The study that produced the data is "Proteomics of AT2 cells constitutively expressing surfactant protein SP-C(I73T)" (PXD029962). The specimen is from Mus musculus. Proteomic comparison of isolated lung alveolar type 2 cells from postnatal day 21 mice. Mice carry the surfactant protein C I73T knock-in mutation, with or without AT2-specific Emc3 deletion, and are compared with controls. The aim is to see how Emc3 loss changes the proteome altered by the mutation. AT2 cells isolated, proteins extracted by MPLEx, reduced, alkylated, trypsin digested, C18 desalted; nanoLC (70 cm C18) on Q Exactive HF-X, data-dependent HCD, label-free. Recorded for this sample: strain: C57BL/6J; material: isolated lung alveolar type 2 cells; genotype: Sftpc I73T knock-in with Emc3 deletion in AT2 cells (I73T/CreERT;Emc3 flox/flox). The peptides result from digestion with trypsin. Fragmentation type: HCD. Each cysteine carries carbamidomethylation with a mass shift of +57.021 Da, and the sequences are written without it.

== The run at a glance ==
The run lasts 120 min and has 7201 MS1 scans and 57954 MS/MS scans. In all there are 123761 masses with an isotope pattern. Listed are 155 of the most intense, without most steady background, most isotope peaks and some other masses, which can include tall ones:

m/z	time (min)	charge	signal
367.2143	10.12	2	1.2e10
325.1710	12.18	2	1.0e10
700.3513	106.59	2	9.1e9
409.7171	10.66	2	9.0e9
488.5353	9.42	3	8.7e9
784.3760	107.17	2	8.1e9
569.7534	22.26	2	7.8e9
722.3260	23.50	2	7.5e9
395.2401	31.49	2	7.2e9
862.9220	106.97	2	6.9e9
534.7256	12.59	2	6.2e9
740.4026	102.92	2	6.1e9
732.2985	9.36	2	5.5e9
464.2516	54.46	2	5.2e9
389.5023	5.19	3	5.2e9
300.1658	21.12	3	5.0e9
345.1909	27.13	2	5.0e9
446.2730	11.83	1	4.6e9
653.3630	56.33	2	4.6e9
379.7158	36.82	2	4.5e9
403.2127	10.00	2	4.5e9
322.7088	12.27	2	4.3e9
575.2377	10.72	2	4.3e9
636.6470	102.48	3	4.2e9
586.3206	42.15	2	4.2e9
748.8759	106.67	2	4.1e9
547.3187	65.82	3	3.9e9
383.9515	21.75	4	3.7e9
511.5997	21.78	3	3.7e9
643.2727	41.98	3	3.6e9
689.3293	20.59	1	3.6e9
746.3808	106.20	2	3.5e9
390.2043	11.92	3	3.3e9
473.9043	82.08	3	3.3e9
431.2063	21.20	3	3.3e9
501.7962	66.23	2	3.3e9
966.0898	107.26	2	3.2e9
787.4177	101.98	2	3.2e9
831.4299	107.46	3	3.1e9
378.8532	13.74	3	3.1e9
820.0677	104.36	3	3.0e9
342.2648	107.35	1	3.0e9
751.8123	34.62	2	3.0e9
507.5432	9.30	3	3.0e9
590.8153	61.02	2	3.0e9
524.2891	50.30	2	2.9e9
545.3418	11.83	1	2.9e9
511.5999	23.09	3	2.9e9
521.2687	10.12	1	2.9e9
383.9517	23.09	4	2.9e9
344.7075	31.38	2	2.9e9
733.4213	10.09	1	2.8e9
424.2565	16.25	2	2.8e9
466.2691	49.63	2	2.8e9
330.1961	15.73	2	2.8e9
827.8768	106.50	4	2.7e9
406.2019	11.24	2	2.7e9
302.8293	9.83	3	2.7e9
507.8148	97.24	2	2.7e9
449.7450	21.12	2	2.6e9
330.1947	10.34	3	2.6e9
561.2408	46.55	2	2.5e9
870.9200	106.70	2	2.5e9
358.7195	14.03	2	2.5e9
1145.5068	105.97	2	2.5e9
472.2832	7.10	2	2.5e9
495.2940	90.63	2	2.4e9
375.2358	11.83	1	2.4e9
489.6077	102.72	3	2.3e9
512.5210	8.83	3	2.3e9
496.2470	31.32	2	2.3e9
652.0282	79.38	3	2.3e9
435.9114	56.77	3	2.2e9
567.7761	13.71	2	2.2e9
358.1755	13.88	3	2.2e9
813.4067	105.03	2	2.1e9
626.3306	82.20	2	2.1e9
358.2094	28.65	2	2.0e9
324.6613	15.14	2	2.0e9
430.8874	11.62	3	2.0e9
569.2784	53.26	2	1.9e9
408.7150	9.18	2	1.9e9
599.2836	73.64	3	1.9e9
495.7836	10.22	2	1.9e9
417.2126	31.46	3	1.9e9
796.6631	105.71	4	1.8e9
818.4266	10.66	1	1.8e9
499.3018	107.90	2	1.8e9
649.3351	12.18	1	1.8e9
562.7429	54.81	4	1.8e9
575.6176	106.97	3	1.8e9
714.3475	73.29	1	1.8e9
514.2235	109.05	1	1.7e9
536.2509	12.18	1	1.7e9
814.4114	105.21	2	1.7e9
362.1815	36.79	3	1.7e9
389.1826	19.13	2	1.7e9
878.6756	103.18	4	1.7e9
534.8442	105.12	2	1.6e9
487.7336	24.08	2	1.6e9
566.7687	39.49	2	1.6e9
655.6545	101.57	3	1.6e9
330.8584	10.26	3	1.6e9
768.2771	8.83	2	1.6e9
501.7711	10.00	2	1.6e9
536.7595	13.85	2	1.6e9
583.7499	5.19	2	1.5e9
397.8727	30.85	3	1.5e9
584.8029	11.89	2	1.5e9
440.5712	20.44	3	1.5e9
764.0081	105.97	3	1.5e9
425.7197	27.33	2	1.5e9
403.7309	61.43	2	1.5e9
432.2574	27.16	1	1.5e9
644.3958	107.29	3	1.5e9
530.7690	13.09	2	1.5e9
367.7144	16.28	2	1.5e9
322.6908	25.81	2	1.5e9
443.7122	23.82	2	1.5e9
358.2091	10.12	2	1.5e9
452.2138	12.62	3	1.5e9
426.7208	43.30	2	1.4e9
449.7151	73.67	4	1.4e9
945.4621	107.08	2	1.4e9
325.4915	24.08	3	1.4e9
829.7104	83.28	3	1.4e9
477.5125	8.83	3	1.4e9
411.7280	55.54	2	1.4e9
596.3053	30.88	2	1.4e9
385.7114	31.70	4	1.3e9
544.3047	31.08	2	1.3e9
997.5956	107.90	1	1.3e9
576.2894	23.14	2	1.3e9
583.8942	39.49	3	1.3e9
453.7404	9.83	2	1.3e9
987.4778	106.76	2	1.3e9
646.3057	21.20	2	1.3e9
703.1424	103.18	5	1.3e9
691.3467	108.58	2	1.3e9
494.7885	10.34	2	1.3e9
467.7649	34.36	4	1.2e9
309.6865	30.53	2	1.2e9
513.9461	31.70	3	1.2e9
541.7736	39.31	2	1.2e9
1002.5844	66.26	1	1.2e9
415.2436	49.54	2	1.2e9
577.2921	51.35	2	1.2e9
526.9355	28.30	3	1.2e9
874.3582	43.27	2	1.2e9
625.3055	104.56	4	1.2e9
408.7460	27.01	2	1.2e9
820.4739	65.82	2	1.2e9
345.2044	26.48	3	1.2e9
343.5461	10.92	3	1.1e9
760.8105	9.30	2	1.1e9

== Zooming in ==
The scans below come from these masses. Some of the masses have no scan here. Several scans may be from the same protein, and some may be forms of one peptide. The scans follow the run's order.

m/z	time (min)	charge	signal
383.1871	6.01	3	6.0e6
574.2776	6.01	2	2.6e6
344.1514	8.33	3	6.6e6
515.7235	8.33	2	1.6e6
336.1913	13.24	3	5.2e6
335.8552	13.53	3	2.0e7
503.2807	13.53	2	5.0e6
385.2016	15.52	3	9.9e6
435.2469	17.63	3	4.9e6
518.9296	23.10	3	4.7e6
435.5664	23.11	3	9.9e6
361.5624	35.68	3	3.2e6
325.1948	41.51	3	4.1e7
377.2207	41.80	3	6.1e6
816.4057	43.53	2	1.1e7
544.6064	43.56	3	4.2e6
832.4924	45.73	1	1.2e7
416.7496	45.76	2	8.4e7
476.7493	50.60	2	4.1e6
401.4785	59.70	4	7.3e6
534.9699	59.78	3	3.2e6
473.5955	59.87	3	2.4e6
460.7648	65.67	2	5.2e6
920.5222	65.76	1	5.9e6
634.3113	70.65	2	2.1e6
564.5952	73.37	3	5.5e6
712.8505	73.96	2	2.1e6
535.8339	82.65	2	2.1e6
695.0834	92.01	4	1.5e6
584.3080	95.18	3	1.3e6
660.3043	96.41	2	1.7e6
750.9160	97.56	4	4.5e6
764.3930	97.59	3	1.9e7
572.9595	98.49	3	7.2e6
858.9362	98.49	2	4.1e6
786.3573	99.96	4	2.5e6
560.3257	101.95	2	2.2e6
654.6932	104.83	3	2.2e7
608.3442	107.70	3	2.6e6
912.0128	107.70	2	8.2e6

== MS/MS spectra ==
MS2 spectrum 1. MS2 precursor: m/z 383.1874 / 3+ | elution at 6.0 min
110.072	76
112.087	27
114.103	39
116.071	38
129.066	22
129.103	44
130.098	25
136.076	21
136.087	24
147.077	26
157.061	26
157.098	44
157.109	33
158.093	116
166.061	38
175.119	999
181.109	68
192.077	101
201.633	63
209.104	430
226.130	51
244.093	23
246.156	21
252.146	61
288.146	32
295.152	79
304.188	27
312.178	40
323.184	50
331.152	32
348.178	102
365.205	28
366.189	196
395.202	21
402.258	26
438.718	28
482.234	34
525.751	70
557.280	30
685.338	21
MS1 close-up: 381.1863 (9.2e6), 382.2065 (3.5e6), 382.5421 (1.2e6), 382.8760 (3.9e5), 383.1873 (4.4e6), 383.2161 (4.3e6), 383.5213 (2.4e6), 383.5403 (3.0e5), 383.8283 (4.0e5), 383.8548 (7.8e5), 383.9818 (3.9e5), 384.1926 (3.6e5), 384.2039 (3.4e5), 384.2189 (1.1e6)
Ion assignments: {"175.119": "y1 +R", "402.258": "y3 +AR", "201.633": "y3²⁺", "395.202": "y8²⁺", "438.718": "y9²⁺ +S", "482.234": "y10²⁺ +S", "525.751": "y11²⁺ +S", "157.109": "y1-H2O", "158.093": "y1-NH3", "557.280": "y5-NH3", "685.338": "y7-NH3", "157.098": "a2", "129.066": "int. GA", "244.093": "int. AGD", "112.087": "imm R-NH3"}
Interpretation: PSSSSGAGDARR 0.99
Protein: Lysophosphatidylcholine acyltransferase 1 (Lpcat1, Q3TFD2)

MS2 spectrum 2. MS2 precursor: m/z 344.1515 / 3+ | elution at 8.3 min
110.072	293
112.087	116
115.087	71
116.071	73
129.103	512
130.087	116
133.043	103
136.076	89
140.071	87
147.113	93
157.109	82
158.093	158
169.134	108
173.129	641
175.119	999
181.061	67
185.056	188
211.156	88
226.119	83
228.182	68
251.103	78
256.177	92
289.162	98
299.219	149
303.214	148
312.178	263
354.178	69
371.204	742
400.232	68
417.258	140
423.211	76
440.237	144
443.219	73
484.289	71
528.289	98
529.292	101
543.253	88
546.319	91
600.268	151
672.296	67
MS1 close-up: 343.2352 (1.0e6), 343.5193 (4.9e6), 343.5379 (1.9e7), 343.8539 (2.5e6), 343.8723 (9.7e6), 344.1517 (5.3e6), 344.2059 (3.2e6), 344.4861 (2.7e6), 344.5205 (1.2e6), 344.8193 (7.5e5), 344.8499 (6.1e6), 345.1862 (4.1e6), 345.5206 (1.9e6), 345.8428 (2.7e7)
Ion assignments: {"175.119": "y1 +R", "312.178": "y2 +H", "440.237": "y3 +Q", "600.268": "y4 +C", "157.109": "y1-H2O", "158.093": "y1-NH3", "423.211": "y3-NH3", "173.129": "a2", "110.072": "imm H", "112.087": "imm R-NH3", "133.043": "imm C(cam)"}
Interpretation: SLDDCQHR 0.99
Protein: Centrosomal protein of 135 kDa (Cep135, Q6P5D4)

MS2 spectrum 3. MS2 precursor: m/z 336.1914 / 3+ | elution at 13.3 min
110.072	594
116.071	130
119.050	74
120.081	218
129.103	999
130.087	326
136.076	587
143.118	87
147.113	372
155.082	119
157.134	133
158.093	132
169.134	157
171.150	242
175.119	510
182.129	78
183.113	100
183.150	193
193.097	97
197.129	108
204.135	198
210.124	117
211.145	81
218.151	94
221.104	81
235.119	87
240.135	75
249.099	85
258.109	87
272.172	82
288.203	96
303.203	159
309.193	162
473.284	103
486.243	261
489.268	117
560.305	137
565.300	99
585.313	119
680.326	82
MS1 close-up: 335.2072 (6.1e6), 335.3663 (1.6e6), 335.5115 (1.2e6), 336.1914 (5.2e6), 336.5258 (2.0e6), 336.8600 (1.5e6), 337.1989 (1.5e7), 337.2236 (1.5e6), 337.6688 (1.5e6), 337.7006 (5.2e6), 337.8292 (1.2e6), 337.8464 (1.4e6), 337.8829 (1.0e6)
Ion assignments: {"147.113": "y1 +K", "218.151": "y2 +A", "565.300": "y5 +YTT[Dehydrated]", "680.326": "y6 +D", "129.103": "y1-H2O", "130.087": "y1-NH3", "211.145": "b2-NH3", "136.076": "imm Y"}
Interpretation: KVVDYTT[Dehydrated]AK 0.40; KVVDYT[Dehydrated]TAK 0.35; KVVD[Dehydrated]YTTAK 0.10; anything else 0.15
Protein: Ras-related protein Rab-1A (Rab1a, P62821)

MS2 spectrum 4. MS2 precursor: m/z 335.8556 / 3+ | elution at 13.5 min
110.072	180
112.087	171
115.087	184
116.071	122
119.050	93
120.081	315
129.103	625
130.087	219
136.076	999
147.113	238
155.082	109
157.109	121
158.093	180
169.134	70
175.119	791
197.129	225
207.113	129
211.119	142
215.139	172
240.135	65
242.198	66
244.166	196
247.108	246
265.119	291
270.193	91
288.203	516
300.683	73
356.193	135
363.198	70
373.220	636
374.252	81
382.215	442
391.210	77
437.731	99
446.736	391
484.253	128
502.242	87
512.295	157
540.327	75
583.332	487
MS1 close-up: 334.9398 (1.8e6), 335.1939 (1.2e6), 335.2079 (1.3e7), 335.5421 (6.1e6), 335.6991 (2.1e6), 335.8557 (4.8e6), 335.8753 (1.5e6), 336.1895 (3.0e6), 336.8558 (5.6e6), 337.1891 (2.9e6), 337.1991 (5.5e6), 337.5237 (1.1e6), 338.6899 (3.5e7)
Ion assignments: {"175.119": "y1 +R", "373.220": "y3 +PT", "300.683": "y5²⁺ +AR", "382.215": "y6²⁺ +Y", "446.736": "y7²⁺ +E", "157.109": "y1-H2O", "158.093": "y1-NH3", "356.193": "y3-NH3", "512.295": "y4-NH3", "583.332": "y5-NH3", "437.731": "y7-H2O²⁺", "215.139": "a2", "391.210": "int. YAR", "112.087": "imm R-NH3", "136.076": "imm Y"}
Interpretation: IEYARPTR 0.99
Protein: Heterogeneous nuclear ribonucleoprotein L-like (Hnrnpll, Q921F4)

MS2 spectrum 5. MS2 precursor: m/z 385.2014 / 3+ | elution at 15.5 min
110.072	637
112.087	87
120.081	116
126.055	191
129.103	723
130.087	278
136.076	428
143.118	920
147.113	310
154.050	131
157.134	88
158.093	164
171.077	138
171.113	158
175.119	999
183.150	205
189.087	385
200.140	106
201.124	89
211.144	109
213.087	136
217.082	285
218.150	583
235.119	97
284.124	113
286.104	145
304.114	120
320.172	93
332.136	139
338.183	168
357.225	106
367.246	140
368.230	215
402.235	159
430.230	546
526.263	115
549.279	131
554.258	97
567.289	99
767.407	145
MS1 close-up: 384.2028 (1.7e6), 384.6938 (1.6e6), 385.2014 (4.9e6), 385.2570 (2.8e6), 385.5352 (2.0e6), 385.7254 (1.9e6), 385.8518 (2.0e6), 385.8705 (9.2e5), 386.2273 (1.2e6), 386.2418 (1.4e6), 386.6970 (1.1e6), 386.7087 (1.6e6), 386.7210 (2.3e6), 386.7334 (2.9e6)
Ion assignments: {"147.113": "y1 +K", "218.150": "y2 +A", "430.230": "y4 +PD", "567.289": "y5 +H", "767.407": "y7 +SL", "171.113": "b2 +AV", "129.103": "y1-H2O", "130.087": "y1-NH3", "200.140": "y2-H2O", "201.124": "y2-NH3", "549.279": "y5-H2O", "143.118": "a2", "284.124": "int. PDA", "286.104": "int. SES-H2O", "304.114": "int. SES", "320.172": "int. SLH-H2O", "338.183": "int. SLH", "110.072": "imm H"}
Interpretation: AVSESLHPDAK 0.99
Protein: Type II inositol 1,4,5-trisphosphate 5-phosphatase (Inpp5b, Q8K337)

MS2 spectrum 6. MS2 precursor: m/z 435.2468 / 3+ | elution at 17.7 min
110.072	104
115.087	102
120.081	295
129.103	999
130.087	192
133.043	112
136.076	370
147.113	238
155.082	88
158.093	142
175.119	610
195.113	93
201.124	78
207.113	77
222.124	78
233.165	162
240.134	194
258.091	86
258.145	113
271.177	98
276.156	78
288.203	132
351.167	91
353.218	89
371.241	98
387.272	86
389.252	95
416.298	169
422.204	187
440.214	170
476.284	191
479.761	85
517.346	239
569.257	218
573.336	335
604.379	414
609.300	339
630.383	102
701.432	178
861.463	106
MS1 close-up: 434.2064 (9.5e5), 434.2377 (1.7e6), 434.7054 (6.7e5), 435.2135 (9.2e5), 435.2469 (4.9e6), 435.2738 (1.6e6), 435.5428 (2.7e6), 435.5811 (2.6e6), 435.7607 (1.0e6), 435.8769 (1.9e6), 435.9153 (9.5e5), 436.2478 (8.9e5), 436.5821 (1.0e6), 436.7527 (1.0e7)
Ion assignments: {"147.113": "y1 +K", "416.298": "y3 +LR", "517.346": "y4 +T", "604.379": "y5 +S", "129.103": "y1-H2O", "130.087": "y1-NH3", "479.761": "y8-NH3²⁺", "440.214": "b4-H2O", "569.257": "b5-H2O", "371.241": "int. TLR"}
Interpretation: EAKEELSTLRK 0.85; anything else 0.15
Protein: Centrosomal protein of 135 kDa (Cep135, Q6P5D4)

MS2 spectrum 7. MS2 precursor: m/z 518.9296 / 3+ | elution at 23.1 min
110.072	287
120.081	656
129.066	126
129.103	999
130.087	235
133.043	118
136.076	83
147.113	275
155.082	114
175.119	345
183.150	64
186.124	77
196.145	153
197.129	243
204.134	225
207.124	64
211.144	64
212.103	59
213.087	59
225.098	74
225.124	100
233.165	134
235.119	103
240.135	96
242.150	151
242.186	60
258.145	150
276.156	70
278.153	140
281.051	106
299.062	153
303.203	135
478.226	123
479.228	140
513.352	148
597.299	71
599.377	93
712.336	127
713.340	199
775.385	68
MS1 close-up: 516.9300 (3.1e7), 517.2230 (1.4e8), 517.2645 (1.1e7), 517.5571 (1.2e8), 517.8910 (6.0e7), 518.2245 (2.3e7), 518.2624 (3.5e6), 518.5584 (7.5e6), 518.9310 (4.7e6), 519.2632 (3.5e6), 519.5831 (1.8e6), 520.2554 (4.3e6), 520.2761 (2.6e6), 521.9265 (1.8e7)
Ion assignments: {"147.113": "y1 +K", "204.134": "y2 +G", "303.203": "y3 +V", "775.385": "y7", "242.150": "b2 +QL", "129.103": "y1-H2O", "130.087": "y1-NH3", "186.124": "y2-H2O", "225.124": "b2-NH3", "110.072": "imm H"}
Interpretation: QLDASHKELDDVGK 0.90
Protein: Centrosomal protein of 135 kDa (Cep135, Q6P5D4)

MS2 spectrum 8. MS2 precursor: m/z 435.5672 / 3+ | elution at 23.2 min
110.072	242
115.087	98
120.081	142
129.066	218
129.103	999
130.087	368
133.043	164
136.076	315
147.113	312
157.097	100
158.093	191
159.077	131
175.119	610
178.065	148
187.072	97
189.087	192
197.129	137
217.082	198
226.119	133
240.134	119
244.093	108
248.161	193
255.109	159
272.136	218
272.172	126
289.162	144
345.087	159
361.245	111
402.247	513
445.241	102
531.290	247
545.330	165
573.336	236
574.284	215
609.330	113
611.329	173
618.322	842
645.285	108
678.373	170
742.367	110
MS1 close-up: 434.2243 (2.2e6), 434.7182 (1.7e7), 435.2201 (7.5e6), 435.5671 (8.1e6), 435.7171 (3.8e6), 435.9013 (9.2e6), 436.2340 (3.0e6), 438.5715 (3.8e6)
Ion assignments: {"175.119": "y1 +R", "289.162": "y2 +N", "402.247": "y3 +L", "531.290": "y4 +E", "618.322": "y5 +S", "445.241": "b4", "574.284": "b5 +E", "158.093": "y1-NH3", "272.136": "y2-NH3", "157.097": "b3-H2O²⁺"}
Interpretation: TTKNEISELNR 0.99
Protein: Keratin, type II cytoskeletal 4 (Krt4, P07744) (or a close relative), a common contaminant

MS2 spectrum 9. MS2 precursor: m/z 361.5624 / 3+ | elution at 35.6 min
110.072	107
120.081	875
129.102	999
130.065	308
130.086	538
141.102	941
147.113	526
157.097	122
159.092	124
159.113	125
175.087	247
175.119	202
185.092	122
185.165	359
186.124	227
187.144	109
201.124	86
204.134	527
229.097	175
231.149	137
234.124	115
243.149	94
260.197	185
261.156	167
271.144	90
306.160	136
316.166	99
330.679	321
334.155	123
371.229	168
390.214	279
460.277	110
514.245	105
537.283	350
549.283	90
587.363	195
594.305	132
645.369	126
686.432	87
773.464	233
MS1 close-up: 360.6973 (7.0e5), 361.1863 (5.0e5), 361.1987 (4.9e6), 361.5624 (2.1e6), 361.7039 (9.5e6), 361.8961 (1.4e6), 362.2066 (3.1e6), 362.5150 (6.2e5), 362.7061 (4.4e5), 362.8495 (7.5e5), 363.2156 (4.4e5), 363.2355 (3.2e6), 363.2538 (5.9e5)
Ion assignments: {"147.113": "y1 +K", "587.363": "y5", "686.432": "y6 +V", "773.464": "y7 +S", "129.102": "y1-H2O", "130.086": "y1-NH3", "460.277": "b9-NH3²⁺", "185.165": "a2"}
Interpretation: LVPSVNGIRK 0.90
Protein: C-1-tetrahydrofolate synthase, cytoplasmic (Mthfd1, Q922D8)

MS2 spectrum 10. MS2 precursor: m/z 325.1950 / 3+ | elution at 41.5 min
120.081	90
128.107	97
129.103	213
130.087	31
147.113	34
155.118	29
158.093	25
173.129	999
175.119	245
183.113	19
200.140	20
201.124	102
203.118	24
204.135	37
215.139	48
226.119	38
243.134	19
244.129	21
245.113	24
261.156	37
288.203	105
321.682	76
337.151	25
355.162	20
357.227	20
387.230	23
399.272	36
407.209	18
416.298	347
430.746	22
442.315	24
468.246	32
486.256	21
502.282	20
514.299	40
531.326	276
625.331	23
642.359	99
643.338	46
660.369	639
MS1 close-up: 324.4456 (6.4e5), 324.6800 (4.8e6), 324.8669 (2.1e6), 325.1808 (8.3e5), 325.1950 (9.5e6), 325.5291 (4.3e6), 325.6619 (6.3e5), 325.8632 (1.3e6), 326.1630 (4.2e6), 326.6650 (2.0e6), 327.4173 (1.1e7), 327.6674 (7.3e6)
Ion assignments: {"175.119": "y1 +R", "288.203": "y2 +I", "416.298": "y3 +K", "531.326": "y4 +D", "660.369": "y5 +E", "387.230": "y6²⁺ +I", "430.746": "y7²⁺ +S", "201.124": "b2 +LS", "158.093": "y1-NH3", "399.272": "y3-NH3", "200.140": "y3-NH3²⁺", "514.299": "y4-NH3", "642.359": "y5-H2O", "643.338": "y5-NH3", "321.682": "y5-H2O²⁺", "183.113": "b2-H2O", "173.129": "a2", "215.139": "int. IE-CO", "243.134": "int. IE", "244.129": "int. DK", "486.256": "int. IEDK"}
Interpretation: LSIEDKIR 0.99
Protein: C-1-tetrahydrofolate synthase, cytoplasmic (Mthfd1, Q922D8)

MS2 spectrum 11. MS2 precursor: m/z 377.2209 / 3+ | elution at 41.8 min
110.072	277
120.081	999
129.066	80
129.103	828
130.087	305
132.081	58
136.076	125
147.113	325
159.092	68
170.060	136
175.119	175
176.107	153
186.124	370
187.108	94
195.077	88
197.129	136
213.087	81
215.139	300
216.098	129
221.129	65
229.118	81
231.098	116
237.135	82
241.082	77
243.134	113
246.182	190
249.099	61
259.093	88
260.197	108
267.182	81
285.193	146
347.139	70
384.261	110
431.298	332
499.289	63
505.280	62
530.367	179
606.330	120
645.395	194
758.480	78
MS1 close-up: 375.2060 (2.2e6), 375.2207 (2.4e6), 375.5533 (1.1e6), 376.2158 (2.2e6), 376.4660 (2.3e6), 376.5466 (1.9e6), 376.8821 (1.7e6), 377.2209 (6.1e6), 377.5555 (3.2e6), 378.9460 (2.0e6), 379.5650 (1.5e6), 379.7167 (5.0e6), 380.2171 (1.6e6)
Ion assignments: {"147.113": "y1 +K", "246.182": "y2 +V", "431.298": "y4 +GK", "530.367": "y5 +V", "645.395": "y6 +D", "758.480": "y7 +L", "243.134": "b2 +IE", "129.103": "y1-H2O", "130.087": "y1-NH3", "215.139": "a2", "285.193": "int. VGK", "384.261": "int. VGKV"}
Interpretation: IEELDVGKVK 0.99
Protein: Type II inositol 1,4,5-trisphosphate 5-phosphatase (Inpp5b, Q8K337)

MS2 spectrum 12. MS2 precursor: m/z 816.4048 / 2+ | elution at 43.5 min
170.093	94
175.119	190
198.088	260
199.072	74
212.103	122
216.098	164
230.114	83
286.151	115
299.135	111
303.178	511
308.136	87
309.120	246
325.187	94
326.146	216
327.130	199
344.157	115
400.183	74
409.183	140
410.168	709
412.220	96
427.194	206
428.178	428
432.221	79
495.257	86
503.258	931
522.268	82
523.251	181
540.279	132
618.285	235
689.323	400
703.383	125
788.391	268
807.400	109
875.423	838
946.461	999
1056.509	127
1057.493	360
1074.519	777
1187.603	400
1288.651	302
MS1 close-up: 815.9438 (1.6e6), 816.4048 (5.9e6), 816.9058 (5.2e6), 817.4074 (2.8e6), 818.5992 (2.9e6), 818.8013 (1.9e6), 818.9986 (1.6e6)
Ion assignments: {"175.119": "y1 +R", "303.178": "y2 +Q", "432.221": "y3 +E", "503.258": "y4 +A", "618.285": "y5 +D", "689.323": "y6 +A", "788.391": "y7 +V", "875.423": "y8 +S", "946.461": "y9 +A", "1074.519": "y10 +Q", "1187.603": "y11 +L", "1288.651": "y12 +T", "216.098": "b2 +QS", "344.157": "b3 +Q", "286.151": "y2-NH3", "1056.509": "y10-H2O", "1057.493": "y10-NH3", "198.088": "b2-H2O", "199.072": "b2-NH3", "326.146": "b3-H2O", "327.130": "b3-NH3", "427.194": "b4-H2O", "428.178": "b4-NH3", "540.279": "b5-H2O", "807.400": "precursor-H2O²⁺", "212.103": "int. QT-H2O", "230.114": "int. QT"}
Interpretation: QSQTLQASVADAEQR 0.99
Protein: Keratin, type II cytoskeletal 4 (Krt4, P07744) (or a close relative), a common contaminant

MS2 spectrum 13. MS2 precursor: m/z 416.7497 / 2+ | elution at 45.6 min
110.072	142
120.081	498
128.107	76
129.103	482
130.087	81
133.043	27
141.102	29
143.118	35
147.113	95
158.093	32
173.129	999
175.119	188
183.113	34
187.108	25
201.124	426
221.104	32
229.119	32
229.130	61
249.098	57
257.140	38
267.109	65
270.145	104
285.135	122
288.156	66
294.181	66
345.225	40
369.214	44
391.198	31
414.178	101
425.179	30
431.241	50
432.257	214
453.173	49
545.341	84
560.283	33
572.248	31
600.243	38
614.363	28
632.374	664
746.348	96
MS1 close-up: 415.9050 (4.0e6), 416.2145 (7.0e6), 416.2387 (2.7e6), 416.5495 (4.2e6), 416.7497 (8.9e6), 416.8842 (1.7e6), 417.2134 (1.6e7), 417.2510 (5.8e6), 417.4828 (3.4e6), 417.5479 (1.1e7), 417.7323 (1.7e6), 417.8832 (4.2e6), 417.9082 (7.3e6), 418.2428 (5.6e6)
Ion assignments: {"175.119": "y1 +R", "345.225": "y3 +VA", "432.257": "y4 +S", "545.341": "y5 +I", "632.374": "y6 +S", "201.124": "b2 +SI", "288.156": "b3 +S", "158.093": "y1-NH3", "229.130": "y2-NH3", "614.363": "y6-H2O", "183.113": "b2-H2O", "270.145": "b3-H2O", "173.129": "a2", "187.108": "int. SV"}
Interpretation: SISISVAR 0.85; anything else 0.15
Protein: Keratin, type II cytoskeletal 1 (KRT1, P04264, Homo sapiens) (or a close relative), a common contaminant
Probably mixed in: FKDLGEEHFK (3+, m/z 417.21): y1 147.113, y2 294.181, b3 391.198, y3 431.241, y4 560.283, y6 746.348

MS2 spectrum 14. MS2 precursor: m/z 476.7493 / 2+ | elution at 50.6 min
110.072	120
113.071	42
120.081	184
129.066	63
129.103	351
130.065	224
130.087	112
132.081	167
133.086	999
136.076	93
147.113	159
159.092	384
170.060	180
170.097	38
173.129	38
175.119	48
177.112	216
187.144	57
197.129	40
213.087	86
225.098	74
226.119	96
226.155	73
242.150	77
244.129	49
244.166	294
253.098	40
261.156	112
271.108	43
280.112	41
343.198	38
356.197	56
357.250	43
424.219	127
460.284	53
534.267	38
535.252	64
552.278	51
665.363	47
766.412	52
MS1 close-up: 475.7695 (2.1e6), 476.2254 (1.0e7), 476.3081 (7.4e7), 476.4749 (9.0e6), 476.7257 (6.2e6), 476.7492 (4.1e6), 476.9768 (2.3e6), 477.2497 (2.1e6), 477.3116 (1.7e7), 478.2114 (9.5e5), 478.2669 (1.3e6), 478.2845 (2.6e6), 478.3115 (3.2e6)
Ion assignments: {"147.113": "y1 +K", "261.156": "y2 +N", "424.219": "y3 +Y", "552.278": "y4 +Q", "665.363": "y5 +I", "766.412": "y6 +T", "129.103": "y1-H2O", "130.087": "y1-NH3", "244.129": "y2-NH3", "534.267": "y4-H2O", "535.252": "y4-NH3", "343.198": "int. TIQ", "136.076": "imm Y", "159.092": "imm W"}
Interpretation: WTIQYNK 0.99
Protein: C-1-tetrahydrofolate synthase, cytoplasmic (Mthfd1, Q922D8)

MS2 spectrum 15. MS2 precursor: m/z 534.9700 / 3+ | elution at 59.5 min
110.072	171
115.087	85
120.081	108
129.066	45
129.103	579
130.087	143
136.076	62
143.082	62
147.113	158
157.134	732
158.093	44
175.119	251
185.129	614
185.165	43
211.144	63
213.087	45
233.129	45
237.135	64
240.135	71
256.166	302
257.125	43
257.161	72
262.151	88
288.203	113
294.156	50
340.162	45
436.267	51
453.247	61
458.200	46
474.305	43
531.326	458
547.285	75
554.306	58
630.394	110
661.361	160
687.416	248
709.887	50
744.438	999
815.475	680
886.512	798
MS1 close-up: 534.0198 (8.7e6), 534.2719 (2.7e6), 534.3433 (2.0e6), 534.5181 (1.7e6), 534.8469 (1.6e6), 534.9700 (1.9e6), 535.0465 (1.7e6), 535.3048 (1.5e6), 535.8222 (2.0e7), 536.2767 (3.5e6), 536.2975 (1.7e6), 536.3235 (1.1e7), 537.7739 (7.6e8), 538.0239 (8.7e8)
Ion assignments: {"175.119": "y1 +R", "288.203": "y2 +L", "554.306": "y4 +HE", "661.361": "y11²⁺", "709.887": "y12²⁺ +P", "185.129": "b2 +LA", "158.093": "y1-NH3", "157.134": "a2", "110.072": "imm H", "120.081": "imm F"}
Interpretation: LAPPGRNPFVHELR 0.90
Protein: Lysophosphatidylcholine acyltransferase 1 (Lpcat1, Q3TFD2)

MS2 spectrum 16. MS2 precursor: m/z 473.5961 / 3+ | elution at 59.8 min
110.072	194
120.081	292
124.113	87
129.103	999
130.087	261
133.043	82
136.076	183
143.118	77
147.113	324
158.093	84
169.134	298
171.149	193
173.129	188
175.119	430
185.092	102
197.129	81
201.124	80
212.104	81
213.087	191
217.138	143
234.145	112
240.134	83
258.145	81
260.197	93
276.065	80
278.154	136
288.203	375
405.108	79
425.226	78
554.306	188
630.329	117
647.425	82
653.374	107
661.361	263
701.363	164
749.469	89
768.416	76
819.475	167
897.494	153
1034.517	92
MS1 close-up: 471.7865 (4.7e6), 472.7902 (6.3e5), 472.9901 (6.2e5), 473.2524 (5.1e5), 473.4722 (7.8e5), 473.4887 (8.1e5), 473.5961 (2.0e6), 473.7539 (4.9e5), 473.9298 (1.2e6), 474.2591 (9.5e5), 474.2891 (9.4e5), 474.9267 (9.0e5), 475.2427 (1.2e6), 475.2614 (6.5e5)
Compared with scan 15, the neutral mass is about 184.12 Da lighter. The peaks in common include that scan's y1, y2, y4 and y11²⁺.
Ion assignments: {"175.119": "y1 +R", "288.203": "y2 +L", "554.306": "y4 +HE", "653.374": "y5 +V", "897.494": "y7 +PF", "661.361": "y11²⁺", "158.093": "y1-NH3", "425.226": "int. PGRN", "110.072": "imm H", "120.081": "imm F"}
Interpretation: PPGRNPFVHELR 0.99
Protein: Lysophosphatidylcholine acyltransferase 1 (Lpcat1, Q3TFD2)

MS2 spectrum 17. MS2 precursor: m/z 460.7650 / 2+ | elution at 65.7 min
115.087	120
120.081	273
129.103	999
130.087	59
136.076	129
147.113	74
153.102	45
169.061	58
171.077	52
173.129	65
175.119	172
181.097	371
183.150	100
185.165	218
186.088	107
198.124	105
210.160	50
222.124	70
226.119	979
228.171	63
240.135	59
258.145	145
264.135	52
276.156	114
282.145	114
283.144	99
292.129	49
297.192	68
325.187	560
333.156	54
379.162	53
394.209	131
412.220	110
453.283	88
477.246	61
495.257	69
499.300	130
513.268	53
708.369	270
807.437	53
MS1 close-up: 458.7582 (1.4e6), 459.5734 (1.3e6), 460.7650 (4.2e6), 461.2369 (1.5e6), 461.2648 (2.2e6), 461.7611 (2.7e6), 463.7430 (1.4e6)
Ion assignments: {"175.119": "y1 +R", "708.369": "y6", "807.437": "y7 +V", "185.165": "a2", "120.081": "imm F"}
Interpretation: LVSGFLER 0.90
Protein: Tetratricopeptide repeat protein 21A (Ttc21a, Q8C0S4)

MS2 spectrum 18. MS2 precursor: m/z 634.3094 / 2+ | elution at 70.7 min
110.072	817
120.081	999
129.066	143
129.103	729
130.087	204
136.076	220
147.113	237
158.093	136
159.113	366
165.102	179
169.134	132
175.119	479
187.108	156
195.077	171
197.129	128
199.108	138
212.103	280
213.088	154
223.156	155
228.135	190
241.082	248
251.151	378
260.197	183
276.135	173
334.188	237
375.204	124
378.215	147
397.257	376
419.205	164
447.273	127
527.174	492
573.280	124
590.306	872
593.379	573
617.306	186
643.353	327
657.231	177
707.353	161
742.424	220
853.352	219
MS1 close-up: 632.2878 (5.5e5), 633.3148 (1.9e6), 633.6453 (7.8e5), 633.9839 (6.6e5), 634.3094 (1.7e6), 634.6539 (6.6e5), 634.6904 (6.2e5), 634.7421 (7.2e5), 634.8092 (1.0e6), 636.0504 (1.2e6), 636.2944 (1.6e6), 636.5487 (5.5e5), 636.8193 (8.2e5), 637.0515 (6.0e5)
Ion assignments: {"147.113": "y1 +K", "260.197": "y2 +L", "397.257": "y3 +H", "593.379": "y5 +PV", "129.103": "y1-H2O", "130.087": "y1-NH3", "241.082": "b2-NH3", "527.174": "b5-NH3", "657.231": "b6-H2O", "853.352": "b8-H2O", "334.188": "int. PVH", "447.273": "int. PVHL", "110.072": "imm H"}
Interpretation: QEDNGMPVHLK 0.85; anything else 0.15
Protein: Cytochrome c oxidase subunit 7A2, mitochondrial (Cox7a2, P48771)

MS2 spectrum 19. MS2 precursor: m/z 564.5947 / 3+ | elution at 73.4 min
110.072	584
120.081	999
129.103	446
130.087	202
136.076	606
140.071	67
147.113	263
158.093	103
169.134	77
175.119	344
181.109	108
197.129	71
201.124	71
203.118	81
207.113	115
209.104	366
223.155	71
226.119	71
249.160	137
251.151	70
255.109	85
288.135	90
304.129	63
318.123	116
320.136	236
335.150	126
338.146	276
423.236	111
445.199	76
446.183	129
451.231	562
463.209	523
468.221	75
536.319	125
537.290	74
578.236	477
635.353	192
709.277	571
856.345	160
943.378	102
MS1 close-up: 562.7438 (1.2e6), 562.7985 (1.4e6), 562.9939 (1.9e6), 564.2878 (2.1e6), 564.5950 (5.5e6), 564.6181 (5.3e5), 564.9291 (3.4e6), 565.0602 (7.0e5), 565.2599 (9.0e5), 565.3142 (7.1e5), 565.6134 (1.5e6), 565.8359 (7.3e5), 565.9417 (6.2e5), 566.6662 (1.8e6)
Ion assignments: {"175.119": "y1 +R", "335.150": "y2 +C", "463.209": "y3 +Q", "578.236": "y4 +D", "709.277": "y5 +M", "856.345": "y6 +F", "943.378": "y7 +S", "209.104": "b2 +HA", "338.146": "b3 +E", "451.231": "b4 +L", "226.119": "b4²⁺", "635.353": "b6 +IA", "158.093": "y1-NH3", "318.123": "y2-NH3", "445.199": "y3-H2O", "446.183": "y3-NH3", "320.136": "b3-H2O", "181.109": "a2", "423.236": "a4", "110.072": "imm H", "120.081": "imm F"}
Interpretation: HAELIANSFMDQCR 0.99
Protein: Ataxin-10 (Atxn10, P28658)

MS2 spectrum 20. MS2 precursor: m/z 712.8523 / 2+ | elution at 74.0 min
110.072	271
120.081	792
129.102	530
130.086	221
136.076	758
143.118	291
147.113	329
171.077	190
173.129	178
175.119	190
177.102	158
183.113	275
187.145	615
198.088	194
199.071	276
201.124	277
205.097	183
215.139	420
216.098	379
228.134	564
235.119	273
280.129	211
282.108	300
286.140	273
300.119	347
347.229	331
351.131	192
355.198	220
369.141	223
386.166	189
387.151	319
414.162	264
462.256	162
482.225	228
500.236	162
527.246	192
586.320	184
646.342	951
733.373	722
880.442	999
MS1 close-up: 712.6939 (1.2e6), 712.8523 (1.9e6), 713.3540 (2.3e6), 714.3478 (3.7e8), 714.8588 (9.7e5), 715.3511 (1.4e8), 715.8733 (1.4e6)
Ion assignments: {"147.113": "y1 +K", "347.229": "y3 +SL", "462.256": "y4 +D", "646.342": "y6 +PS", "733.373": "y7 +S", "880.442": "y8 +F", "129.102": "y1-H2O", "130.086": "y1-NH3", "199.071": "b2-H2O", "300.119": "b3-H2O", "414.162": "b4-H2O", "527.246": "b5-H2O", "173.129": "int. SL-CO", "183.113": "int. SL-H2O", "198.088": "int. TN-H2O", "201.124": "int. SL", "216.098": "int. TN", "228.134": "int. NI", "387.151": "int. SPSD", "500.236": "int. PSDSL", "120.081": "imm F"}
Interpretation: ESTNIFSPSDSLK 0.99
Protein: Ataxin-10 (Atxn10, P28658)

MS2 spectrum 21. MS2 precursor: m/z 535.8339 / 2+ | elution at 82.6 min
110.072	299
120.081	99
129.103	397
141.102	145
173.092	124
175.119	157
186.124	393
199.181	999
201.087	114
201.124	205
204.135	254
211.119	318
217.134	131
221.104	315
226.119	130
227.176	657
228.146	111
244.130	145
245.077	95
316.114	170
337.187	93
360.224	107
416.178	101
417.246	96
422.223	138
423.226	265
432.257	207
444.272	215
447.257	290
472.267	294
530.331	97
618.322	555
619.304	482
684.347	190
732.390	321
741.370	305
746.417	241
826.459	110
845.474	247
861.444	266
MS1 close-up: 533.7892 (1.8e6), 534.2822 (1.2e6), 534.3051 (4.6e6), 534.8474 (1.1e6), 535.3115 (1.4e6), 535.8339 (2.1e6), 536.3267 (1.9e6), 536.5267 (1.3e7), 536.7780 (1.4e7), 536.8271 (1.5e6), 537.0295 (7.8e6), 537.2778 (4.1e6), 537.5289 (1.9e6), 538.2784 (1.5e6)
Ion assignments: {"417.246": "y4", "530.331": "y5 +L", "129.103": "y1-H2O", "244.130": "y2-NH3", "186.124": "a2"}
Interpretation: NVTLILVGNK 0.60; LLLINSELR 0.10; anything else 0.30
Protein: Ras-related and estrogen-regulated growth inhibitor (Rerg, Q8R367), if the peptide is right
Probably mixed in: ARPFPDGLAEDIDKGEVSAR (4+, m/z 536.53): y1 175.119, b2 228.146, y4 432.257, b4 472.267, y6 618.322, b6 684.347, b7 741.370, y7 746.417, y8 861.444

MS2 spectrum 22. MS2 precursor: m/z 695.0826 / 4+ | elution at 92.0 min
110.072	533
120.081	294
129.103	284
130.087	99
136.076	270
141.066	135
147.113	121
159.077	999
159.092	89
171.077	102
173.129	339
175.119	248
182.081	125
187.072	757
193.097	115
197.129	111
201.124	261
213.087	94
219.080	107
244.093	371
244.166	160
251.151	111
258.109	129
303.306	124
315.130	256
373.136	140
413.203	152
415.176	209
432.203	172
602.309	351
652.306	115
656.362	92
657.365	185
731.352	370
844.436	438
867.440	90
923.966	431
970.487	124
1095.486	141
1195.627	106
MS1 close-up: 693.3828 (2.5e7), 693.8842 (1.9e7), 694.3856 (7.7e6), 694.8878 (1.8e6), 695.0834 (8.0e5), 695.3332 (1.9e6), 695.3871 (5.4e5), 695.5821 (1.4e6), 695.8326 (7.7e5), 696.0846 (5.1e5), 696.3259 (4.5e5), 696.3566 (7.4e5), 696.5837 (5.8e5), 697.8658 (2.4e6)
Ion assignments: {"175.119": "y1 +R", "432.203": "y3 +PC", "602.309": "y5 +GL", "731.352": "y6 +E", "844.436": "y7 +L", "1195.627": "y10 +TIH", "923.966": "y16²⁺", "187.072": "b2 +DA", "258.109": "b3 +A", "373.136": "b4 +D", "415.176": "y3-NH3", "159.077": "a2", "213.087": "int. PD", "244.093": "int. NE", "251.151": "int. IH", "315.130": "int. NEA", "652.306": "int. PGERPD", "110.072": "imm H"}
Interpretation: DAADMNEALPGERPDTIHLEGLPCR 0.90
Protein: A-kinase anchoring protein 17A (Akap17a, A0AAA9WW07)

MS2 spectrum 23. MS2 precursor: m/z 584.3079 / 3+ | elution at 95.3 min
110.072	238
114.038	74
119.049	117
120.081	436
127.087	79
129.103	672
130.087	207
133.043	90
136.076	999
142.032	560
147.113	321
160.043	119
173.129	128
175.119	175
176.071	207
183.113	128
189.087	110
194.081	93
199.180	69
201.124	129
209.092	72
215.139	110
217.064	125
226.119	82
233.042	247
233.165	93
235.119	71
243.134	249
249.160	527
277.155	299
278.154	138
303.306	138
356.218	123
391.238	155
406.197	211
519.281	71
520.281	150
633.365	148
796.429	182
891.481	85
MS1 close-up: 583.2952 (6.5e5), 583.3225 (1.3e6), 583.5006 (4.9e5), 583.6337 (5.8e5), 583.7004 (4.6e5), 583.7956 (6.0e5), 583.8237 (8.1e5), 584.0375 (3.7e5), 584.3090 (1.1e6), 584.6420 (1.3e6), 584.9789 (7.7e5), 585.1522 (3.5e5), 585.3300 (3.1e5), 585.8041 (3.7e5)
Ion assignments: {"147.113": "y1 +K", "278.154": "y2 +M", "391.238": "y3 +L", "520.281": "y4 +E", "633.365": "y5 +L", "796.429": "y6 +Y", "129.103": "y1-H2O", "130.087": "y1-NH3", "356.218": "int. LEL", "406.197": "int. ELY", "519.281": "int. ELYL", "136.076": "imm Y"}
Interpretation: LNKENNELYLELMK 0.90
Protein: Centrosomal protein of 135 kDa (Cep135, Q6P5D4)

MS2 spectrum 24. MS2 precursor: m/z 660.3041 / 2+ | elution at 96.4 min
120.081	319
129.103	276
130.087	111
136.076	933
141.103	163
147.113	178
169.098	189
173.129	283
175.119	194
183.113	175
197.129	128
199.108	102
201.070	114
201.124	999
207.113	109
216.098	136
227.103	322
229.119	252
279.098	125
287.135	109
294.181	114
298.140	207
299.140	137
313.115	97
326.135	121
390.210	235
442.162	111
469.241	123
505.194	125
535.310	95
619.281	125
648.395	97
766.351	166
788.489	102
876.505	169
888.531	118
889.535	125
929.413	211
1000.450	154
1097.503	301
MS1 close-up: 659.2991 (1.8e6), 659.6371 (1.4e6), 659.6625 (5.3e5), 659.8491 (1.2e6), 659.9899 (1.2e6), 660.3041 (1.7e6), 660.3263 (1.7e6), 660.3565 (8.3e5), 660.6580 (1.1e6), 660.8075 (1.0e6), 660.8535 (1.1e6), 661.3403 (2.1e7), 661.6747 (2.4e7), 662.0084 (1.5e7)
Ion assignments: {"147.113": "y1 +K", "294.181": "y2 +F", "129.103": "y1-H2O", "130.087": "y1-NH3", "442.162": "int. YDY", "505.194": "int. PEYD", "120.081": "imm F", "136.076": "imm Y"}
Interpretation: MNPEYDYLFK 0.60; anything else 0.40
Protein: Ras-related protein Rab-1A (Rab1a, P62821) (or a close relative), if the peptide is right

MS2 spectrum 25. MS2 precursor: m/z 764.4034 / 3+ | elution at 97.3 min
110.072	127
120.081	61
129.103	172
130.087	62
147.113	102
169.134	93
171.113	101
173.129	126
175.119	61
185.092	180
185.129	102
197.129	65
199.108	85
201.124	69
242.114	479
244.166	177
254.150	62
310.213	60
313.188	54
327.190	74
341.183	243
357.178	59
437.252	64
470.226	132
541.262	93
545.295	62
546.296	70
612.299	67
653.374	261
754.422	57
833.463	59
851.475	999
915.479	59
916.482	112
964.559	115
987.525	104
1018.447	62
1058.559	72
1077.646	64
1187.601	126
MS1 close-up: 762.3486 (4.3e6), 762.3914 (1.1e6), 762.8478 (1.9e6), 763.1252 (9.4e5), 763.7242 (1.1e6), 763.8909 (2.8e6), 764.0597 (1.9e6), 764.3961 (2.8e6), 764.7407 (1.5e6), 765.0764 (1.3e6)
Ion assignments: {"175.119": "y1 +R", "653.374": "y7", "327.190": "y7²⁺", "754.422": "y8 +T", "851.475": "y9 +P", "964.559": "y10 +L", "1077.646": "y11 +L", "1018.447": "b12", "833.463": "y9-H2O", "1058.559": "y23-NH3²⁺", "254.150": "b3-H2O", "244.166": "a3", "310.213": "int. PVL"}
Interpretation: ASLDSAGASGNSPVLLPTPAVGGPR 0.90
Protein: Rhotekin (Rtkn, Q8C6B2)

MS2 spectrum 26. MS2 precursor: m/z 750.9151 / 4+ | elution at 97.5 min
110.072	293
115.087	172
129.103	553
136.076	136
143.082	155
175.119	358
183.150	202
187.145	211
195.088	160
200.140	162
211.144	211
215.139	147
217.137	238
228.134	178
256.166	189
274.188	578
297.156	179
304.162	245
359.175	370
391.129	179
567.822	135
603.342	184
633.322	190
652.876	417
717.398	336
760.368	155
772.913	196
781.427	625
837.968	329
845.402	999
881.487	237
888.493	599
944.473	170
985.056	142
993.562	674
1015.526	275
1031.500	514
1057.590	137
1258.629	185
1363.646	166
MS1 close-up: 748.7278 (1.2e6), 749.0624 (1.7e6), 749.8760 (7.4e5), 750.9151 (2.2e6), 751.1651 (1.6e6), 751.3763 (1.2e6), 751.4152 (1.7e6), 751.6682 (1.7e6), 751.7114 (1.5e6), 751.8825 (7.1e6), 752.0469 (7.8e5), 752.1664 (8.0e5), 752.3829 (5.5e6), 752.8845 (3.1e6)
Ion assignments: {"175.119": "y1 +R", "274.188": "y2 +V", "881.487": "y8", "567.822": "y10²⁺ +PR", "603.342": "y11²⁺ +A", "652.876": "y12²⁺ +V", "717.398": "y13²⁺ +E", "781.427": "y14²⁺ +Q", "837.968": "y15²⁺ +I", "888.493": "y16²⁺ +T", "993.562": "y18²⁺ +PL", "1057.590": "y19²⁺ +Q", "143.082": "b2 +AA", "256.166": "b3 +L", "1015.526": "b9", "772.913": "y14-NH3²⁺", "985.056": "y18-NH3²⁺", "115.087": "a2", "183.150": "int. PL-CO", "187.145": "int. LT-CO", "211.144": "int. PL", "215.139": "int. LT", "391.129": "int. CTE"}
Interpretation: AALCTELKQPLTIQEVAPRPVGPQEVR 0.99
Protein: Quinone oxidoreductase-like protein 2 (Cryzl2, Q3UNZ8)
Probably mixed in: MINLSVPDTIDER (2+, m/z 751.88): y2 304.162, b3 359.175, y5 633.322, y7 845.402, y8 944.473, y9 1031.500, y11 1258.629

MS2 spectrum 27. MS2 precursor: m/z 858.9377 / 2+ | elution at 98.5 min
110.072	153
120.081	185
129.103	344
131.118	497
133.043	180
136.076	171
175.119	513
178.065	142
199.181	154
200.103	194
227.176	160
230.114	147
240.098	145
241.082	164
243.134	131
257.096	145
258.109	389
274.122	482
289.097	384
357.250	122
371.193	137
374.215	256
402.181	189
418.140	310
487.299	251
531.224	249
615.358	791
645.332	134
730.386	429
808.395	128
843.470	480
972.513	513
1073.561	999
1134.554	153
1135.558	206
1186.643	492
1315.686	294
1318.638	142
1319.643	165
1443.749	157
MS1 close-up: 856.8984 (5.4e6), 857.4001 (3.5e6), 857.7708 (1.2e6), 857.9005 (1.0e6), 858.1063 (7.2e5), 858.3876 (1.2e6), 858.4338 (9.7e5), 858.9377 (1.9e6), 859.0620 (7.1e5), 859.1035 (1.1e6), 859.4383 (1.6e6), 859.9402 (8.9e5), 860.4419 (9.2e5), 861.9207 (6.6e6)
Ion assignments: {"175.119": "y1 +R", "374.215": "y3 +AQ", "487.299": "y4 +L", "615.358": "y5 +Q", "730.386": "y6 +D", "843.470": "y7 +I", "972.513": "y8 +E", "1073.561": "y9 +T", "1186.643": "y10 +L", "1315.686": "y11 +E", "1443.749": "y12 +Q", "274.122": "b2 +LC", "402.181": "b3 +Q", "531.224": "b4 +E", "200.103": "int. AQ", "230.114": "int. QE-CO", "240.098": "int. QE-H2O", "243.134": "int. EL", "258.109": "int. QE", "289.097": "int. CQ", "371.193": "int. QEL", "418.140": "int. CQE", "133.043": "imm C(cam)"}
Interpretation: LCQELTEIDQLAQR 0.99
Protein: Centrosomal protein of 135 kDa (Cep135, Q6P5D4)

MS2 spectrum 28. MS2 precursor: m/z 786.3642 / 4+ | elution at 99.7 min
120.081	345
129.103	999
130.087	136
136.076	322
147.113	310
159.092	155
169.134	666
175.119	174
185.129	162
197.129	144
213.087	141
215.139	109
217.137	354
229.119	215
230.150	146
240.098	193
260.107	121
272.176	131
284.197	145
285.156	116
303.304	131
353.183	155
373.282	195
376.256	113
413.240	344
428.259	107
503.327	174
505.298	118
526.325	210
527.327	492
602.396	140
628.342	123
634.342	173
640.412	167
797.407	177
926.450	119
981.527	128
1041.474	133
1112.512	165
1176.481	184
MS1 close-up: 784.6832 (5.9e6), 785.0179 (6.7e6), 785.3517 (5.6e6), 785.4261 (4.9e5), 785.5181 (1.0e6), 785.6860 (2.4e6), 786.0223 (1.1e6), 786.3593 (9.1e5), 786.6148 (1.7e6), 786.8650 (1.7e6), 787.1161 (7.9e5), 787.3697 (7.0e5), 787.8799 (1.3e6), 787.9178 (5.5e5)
Ion assignments: {"147.113": "y1 +K", "376.256": "y3 +TK", "505.298": "y4 +E", "634.342": "y5 +E", "797.407": "y6 +Y", "926.450": "y7 +E", "1041.474": "y8 +D", "1112.512": "y9 +A", "129.103": "y1-H2O", "130.087": "y1-NH3", "217.137": "a2", "136.076": "imm Y"}
Interpretation: LMQQLQDLEECREELDADEYEETKK 0.90
Protein: Protein LZIC (Lzic, Q8K3C3)

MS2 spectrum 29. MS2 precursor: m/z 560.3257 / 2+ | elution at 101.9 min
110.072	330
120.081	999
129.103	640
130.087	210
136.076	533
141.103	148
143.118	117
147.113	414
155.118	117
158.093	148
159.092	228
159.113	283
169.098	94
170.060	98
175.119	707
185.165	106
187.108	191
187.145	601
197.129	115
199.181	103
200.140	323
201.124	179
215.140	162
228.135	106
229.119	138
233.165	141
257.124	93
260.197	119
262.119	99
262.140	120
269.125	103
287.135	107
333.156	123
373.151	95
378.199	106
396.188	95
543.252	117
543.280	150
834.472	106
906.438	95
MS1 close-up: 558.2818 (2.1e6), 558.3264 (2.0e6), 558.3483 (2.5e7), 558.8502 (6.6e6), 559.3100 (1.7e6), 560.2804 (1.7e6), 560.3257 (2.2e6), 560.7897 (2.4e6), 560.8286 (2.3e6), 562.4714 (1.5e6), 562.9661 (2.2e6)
Ion assignments: {"147.113": "y1 +K", "260.197": "y2 +L", "834.472": "y7", "187.108": "b2 +VS", "129.103": "y1-H2O", "130.087": "y1-NH3", "169.098": "b2-H2O", "159.113": "a2", "333.156": "int. NFA", "120.081": "imm F"}
Interpretation: VSVENFALLK 0.90
Protein: Ribosomal protein S6 kinase alpha-4 (Rps6ka4, Q9Z2B9)

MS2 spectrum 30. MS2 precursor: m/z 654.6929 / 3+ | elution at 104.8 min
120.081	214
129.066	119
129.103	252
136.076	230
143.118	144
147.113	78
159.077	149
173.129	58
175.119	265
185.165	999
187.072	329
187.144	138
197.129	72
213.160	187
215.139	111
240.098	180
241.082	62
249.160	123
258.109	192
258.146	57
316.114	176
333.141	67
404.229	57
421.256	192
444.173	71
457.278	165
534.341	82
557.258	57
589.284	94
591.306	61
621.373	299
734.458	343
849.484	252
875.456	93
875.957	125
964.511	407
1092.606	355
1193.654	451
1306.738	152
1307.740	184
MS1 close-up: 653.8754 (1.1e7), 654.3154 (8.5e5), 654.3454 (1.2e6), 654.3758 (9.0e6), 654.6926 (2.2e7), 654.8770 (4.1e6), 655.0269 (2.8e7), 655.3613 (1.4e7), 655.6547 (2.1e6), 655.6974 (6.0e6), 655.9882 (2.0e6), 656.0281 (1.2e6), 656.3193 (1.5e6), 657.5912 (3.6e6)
Ion assignments: {"175.119": "y1 +R", "421.256": "y3 +FV", "534.341": "y4 +I", "621.373": "y5 +S", "734.458": "y6 +I", "849.484": "y7 +D", "964.511": "y8 +D", "1092.606": "y9 +K", "1193.654": "y10 +T", "1306.738": "y11 +L", "875.456": "y15²⁺", "213.160": "b2 +LV", "404.229": "y3-NH3", "185.165": "a2", "159.077": "int. GE-CO", "187.072": "int. GE", "187.144": "int. LT-CO", "197.129": "int. LT-H2O", "215.139": "int. LT", "240.098": "int. EQ-H2O", "258.109": "int. EQ", "316.114": "int. GEE", "444.173": "int. GEEQ", "120.081": "imm F", "875.957": "y15²⁺ iso1", "1307.740": "y11 iso1"}
Interpretation: LVGEEQLTKDDISIFVR 0.99
Protein: Ataxin-10 (Atxn10, P28658)

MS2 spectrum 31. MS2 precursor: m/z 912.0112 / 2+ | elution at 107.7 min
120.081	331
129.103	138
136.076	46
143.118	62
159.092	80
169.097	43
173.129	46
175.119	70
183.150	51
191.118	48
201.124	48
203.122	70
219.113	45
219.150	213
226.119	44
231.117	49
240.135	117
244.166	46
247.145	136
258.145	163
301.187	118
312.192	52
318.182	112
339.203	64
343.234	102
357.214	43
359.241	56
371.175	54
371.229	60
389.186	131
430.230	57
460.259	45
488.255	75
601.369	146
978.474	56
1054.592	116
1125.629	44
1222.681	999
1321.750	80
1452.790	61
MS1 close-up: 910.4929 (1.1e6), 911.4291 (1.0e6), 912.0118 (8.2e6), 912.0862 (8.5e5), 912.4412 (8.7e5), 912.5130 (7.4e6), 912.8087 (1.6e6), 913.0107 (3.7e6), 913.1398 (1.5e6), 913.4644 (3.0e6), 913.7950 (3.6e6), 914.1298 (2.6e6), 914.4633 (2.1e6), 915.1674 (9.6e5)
Ion assignments: {"175.119": "y1 +R", "359.241": "y3 +AL", "601.369": "y5 +LE", "1054.592": "y9", "1125.629": "y10 +A", "1222.681": "y11 +P", "1321.750": "y12 +V", "1452.790": "y13 +M", "201.124": "b2 +LS", "258.145": "b3 +G", "371.229": "b4 +I", "240.135": "b3-H2O", "173.129": "a2", "343.234": "a4", "169.097": "int. PA", "203.122": "int. MV-CO", "231.117": "int. MV", "339.203": "int. PIQ", "389.186": "int. SGIM"}
Interpretation: LSGIMVPAPIQDLEALR 0.99
Protein: Ataxin-10 (Atxn10, P28658)

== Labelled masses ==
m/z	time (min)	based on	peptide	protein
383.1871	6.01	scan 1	PSSSSGAGDARR	Lpcat1
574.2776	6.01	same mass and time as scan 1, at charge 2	PSSSSGAGDARR	Lpcat1
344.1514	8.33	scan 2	SLDDCQHR	Cep135
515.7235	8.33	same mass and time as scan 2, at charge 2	SLDDCQHR	Cep135
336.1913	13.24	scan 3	KVVDYTT[Dehydrated]AK (site uncertain)	Rab1a
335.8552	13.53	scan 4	IEYARPTR	Hnrnpll
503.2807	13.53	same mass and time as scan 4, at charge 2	IEYARPTR	Hnrnpll
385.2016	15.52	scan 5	AVSESLHPDAK	Inpp5b
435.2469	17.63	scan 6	EAKEELSTLRK	Cep135
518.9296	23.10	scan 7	QLDASHKELDDVGK	Cep135
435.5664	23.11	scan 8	TTKNEISELNR	Krt4 (or a close relative), a contaminant
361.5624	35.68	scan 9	LVPSVNGIRK	Mthfd1
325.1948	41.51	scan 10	LSIEDKIR	Mthfd1
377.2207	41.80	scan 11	IEELDVGKVK	Inpp5b
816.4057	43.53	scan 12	QSQTLQASVADAEQR	Krt4 (or a close relative), a contaminant
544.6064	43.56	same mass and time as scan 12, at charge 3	QSQTLQASVADAEQR	Krt4 (or a close relative), a contaminant
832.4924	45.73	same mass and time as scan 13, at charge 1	SISISVAR	KRT1 of Homo sapiens (or a close relative), a contaminant
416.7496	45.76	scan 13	SISISVAR	KRT1 of Homo sapiens (or a close relative), a contaminant
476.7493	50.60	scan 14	WTIQYNK	Mthfd1
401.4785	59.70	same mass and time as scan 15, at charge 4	LAPPGRNPFVHELR	Lpcat1
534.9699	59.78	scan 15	LAPPGRNPFVHELR	Lpcat1
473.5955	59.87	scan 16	PPGRNPFVHELR	Lpcat1
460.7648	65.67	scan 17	LVSGFLER	Ttc21a
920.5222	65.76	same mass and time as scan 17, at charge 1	LVSGFLER	Ttc21a
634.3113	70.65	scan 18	QEDNGMPVHLK	Cox7a2
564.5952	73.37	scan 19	HAELIANSFMDQCR	Atxn10
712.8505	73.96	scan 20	ESTNIFSPSDSLK	Atxn10
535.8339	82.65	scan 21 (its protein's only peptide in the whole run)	NVTLILVGNK (uncertain)	Rerg, if the peptide is right (rests on one peptide)
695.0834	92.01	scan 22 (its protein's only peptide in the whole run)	DAADMNEALPGERPDTIHLEGLPCR	Akap17a (rests on one peptide)
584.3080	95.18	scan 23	LNKENNELYLELMK	Cep135
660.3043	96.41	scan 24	MNPEYDYLFK (uncertain)	Rab1a (or a close relative), if the peptide is right
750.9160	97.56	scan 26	AALCTELKQPLTIQEVAPRPVGPQEVR	Cryzl2
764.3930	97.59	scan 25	ASLDSAGASGNSPVLLPTPAVGGPR	Rtkn
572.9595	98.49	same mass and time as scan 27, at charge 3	LCQELTEIDQLAQR	Cep135
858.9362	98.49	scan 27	LCQELTEIDQLAQR	Cep135
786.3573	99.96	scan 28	LMQQLQDLEECREELDADEYEETKK	Lzic
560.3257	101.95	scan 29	VSVENFALLK	Rps6ka4
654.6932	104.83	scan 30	LVGEEQLTKDDISIFVR	Atxn10
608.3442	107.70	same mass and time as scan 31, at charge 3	LSGIMVPAPIQDLEALR	Atxn10
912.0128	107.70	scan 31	LSGIMVPAPIQDLEALR	Atxn10

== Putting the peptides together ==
- Scans 1, 15 and 16: 3 peptides of Lysophosphatidylcholine acyltransferase 1 (Lpcat1, Q3TFD2). These scans cover residues 12-37 of its 534 residues.
- Scans 2, 6, 7, 23 and 27: 5 peptides of Centrosomal protein of 135 kDa (Cep135, Q6P5D4). These scans cover residues 78-91, 315-328, 542-552, 679-686 and 798-811 of its 1140 residues.
- Scans 5 and 11: 2 peptides of Type II inositol 1,4,5-trisphosphate 5-phosphatase (Inpp5b, Q8K337). These scans cover residues 405-415 and 532-541 of its 993 residues.
- Scans 8 and 12: 2 peptides of Keratin, type II cytoskeletal 4 (Krt4, P07744), a common contaminant. These scans cover residues 359-369 and 384-398 of its 525 residues.
- Scans 9, 10 and 14: 3 peptides of C-1-tetrahydrofolate synthase, cytoplasmic (Mthfd1, Q922D8). These scans cover residues 303-309, 479-488 and 820-827 of its 935 residues.
- Scans 19, 20, 30 and 31: 4 peptides of Ataxin-10 (Atxn10, P28658). These scans cover residues 11-27, 254-284 and 346-358 of its 475 residues.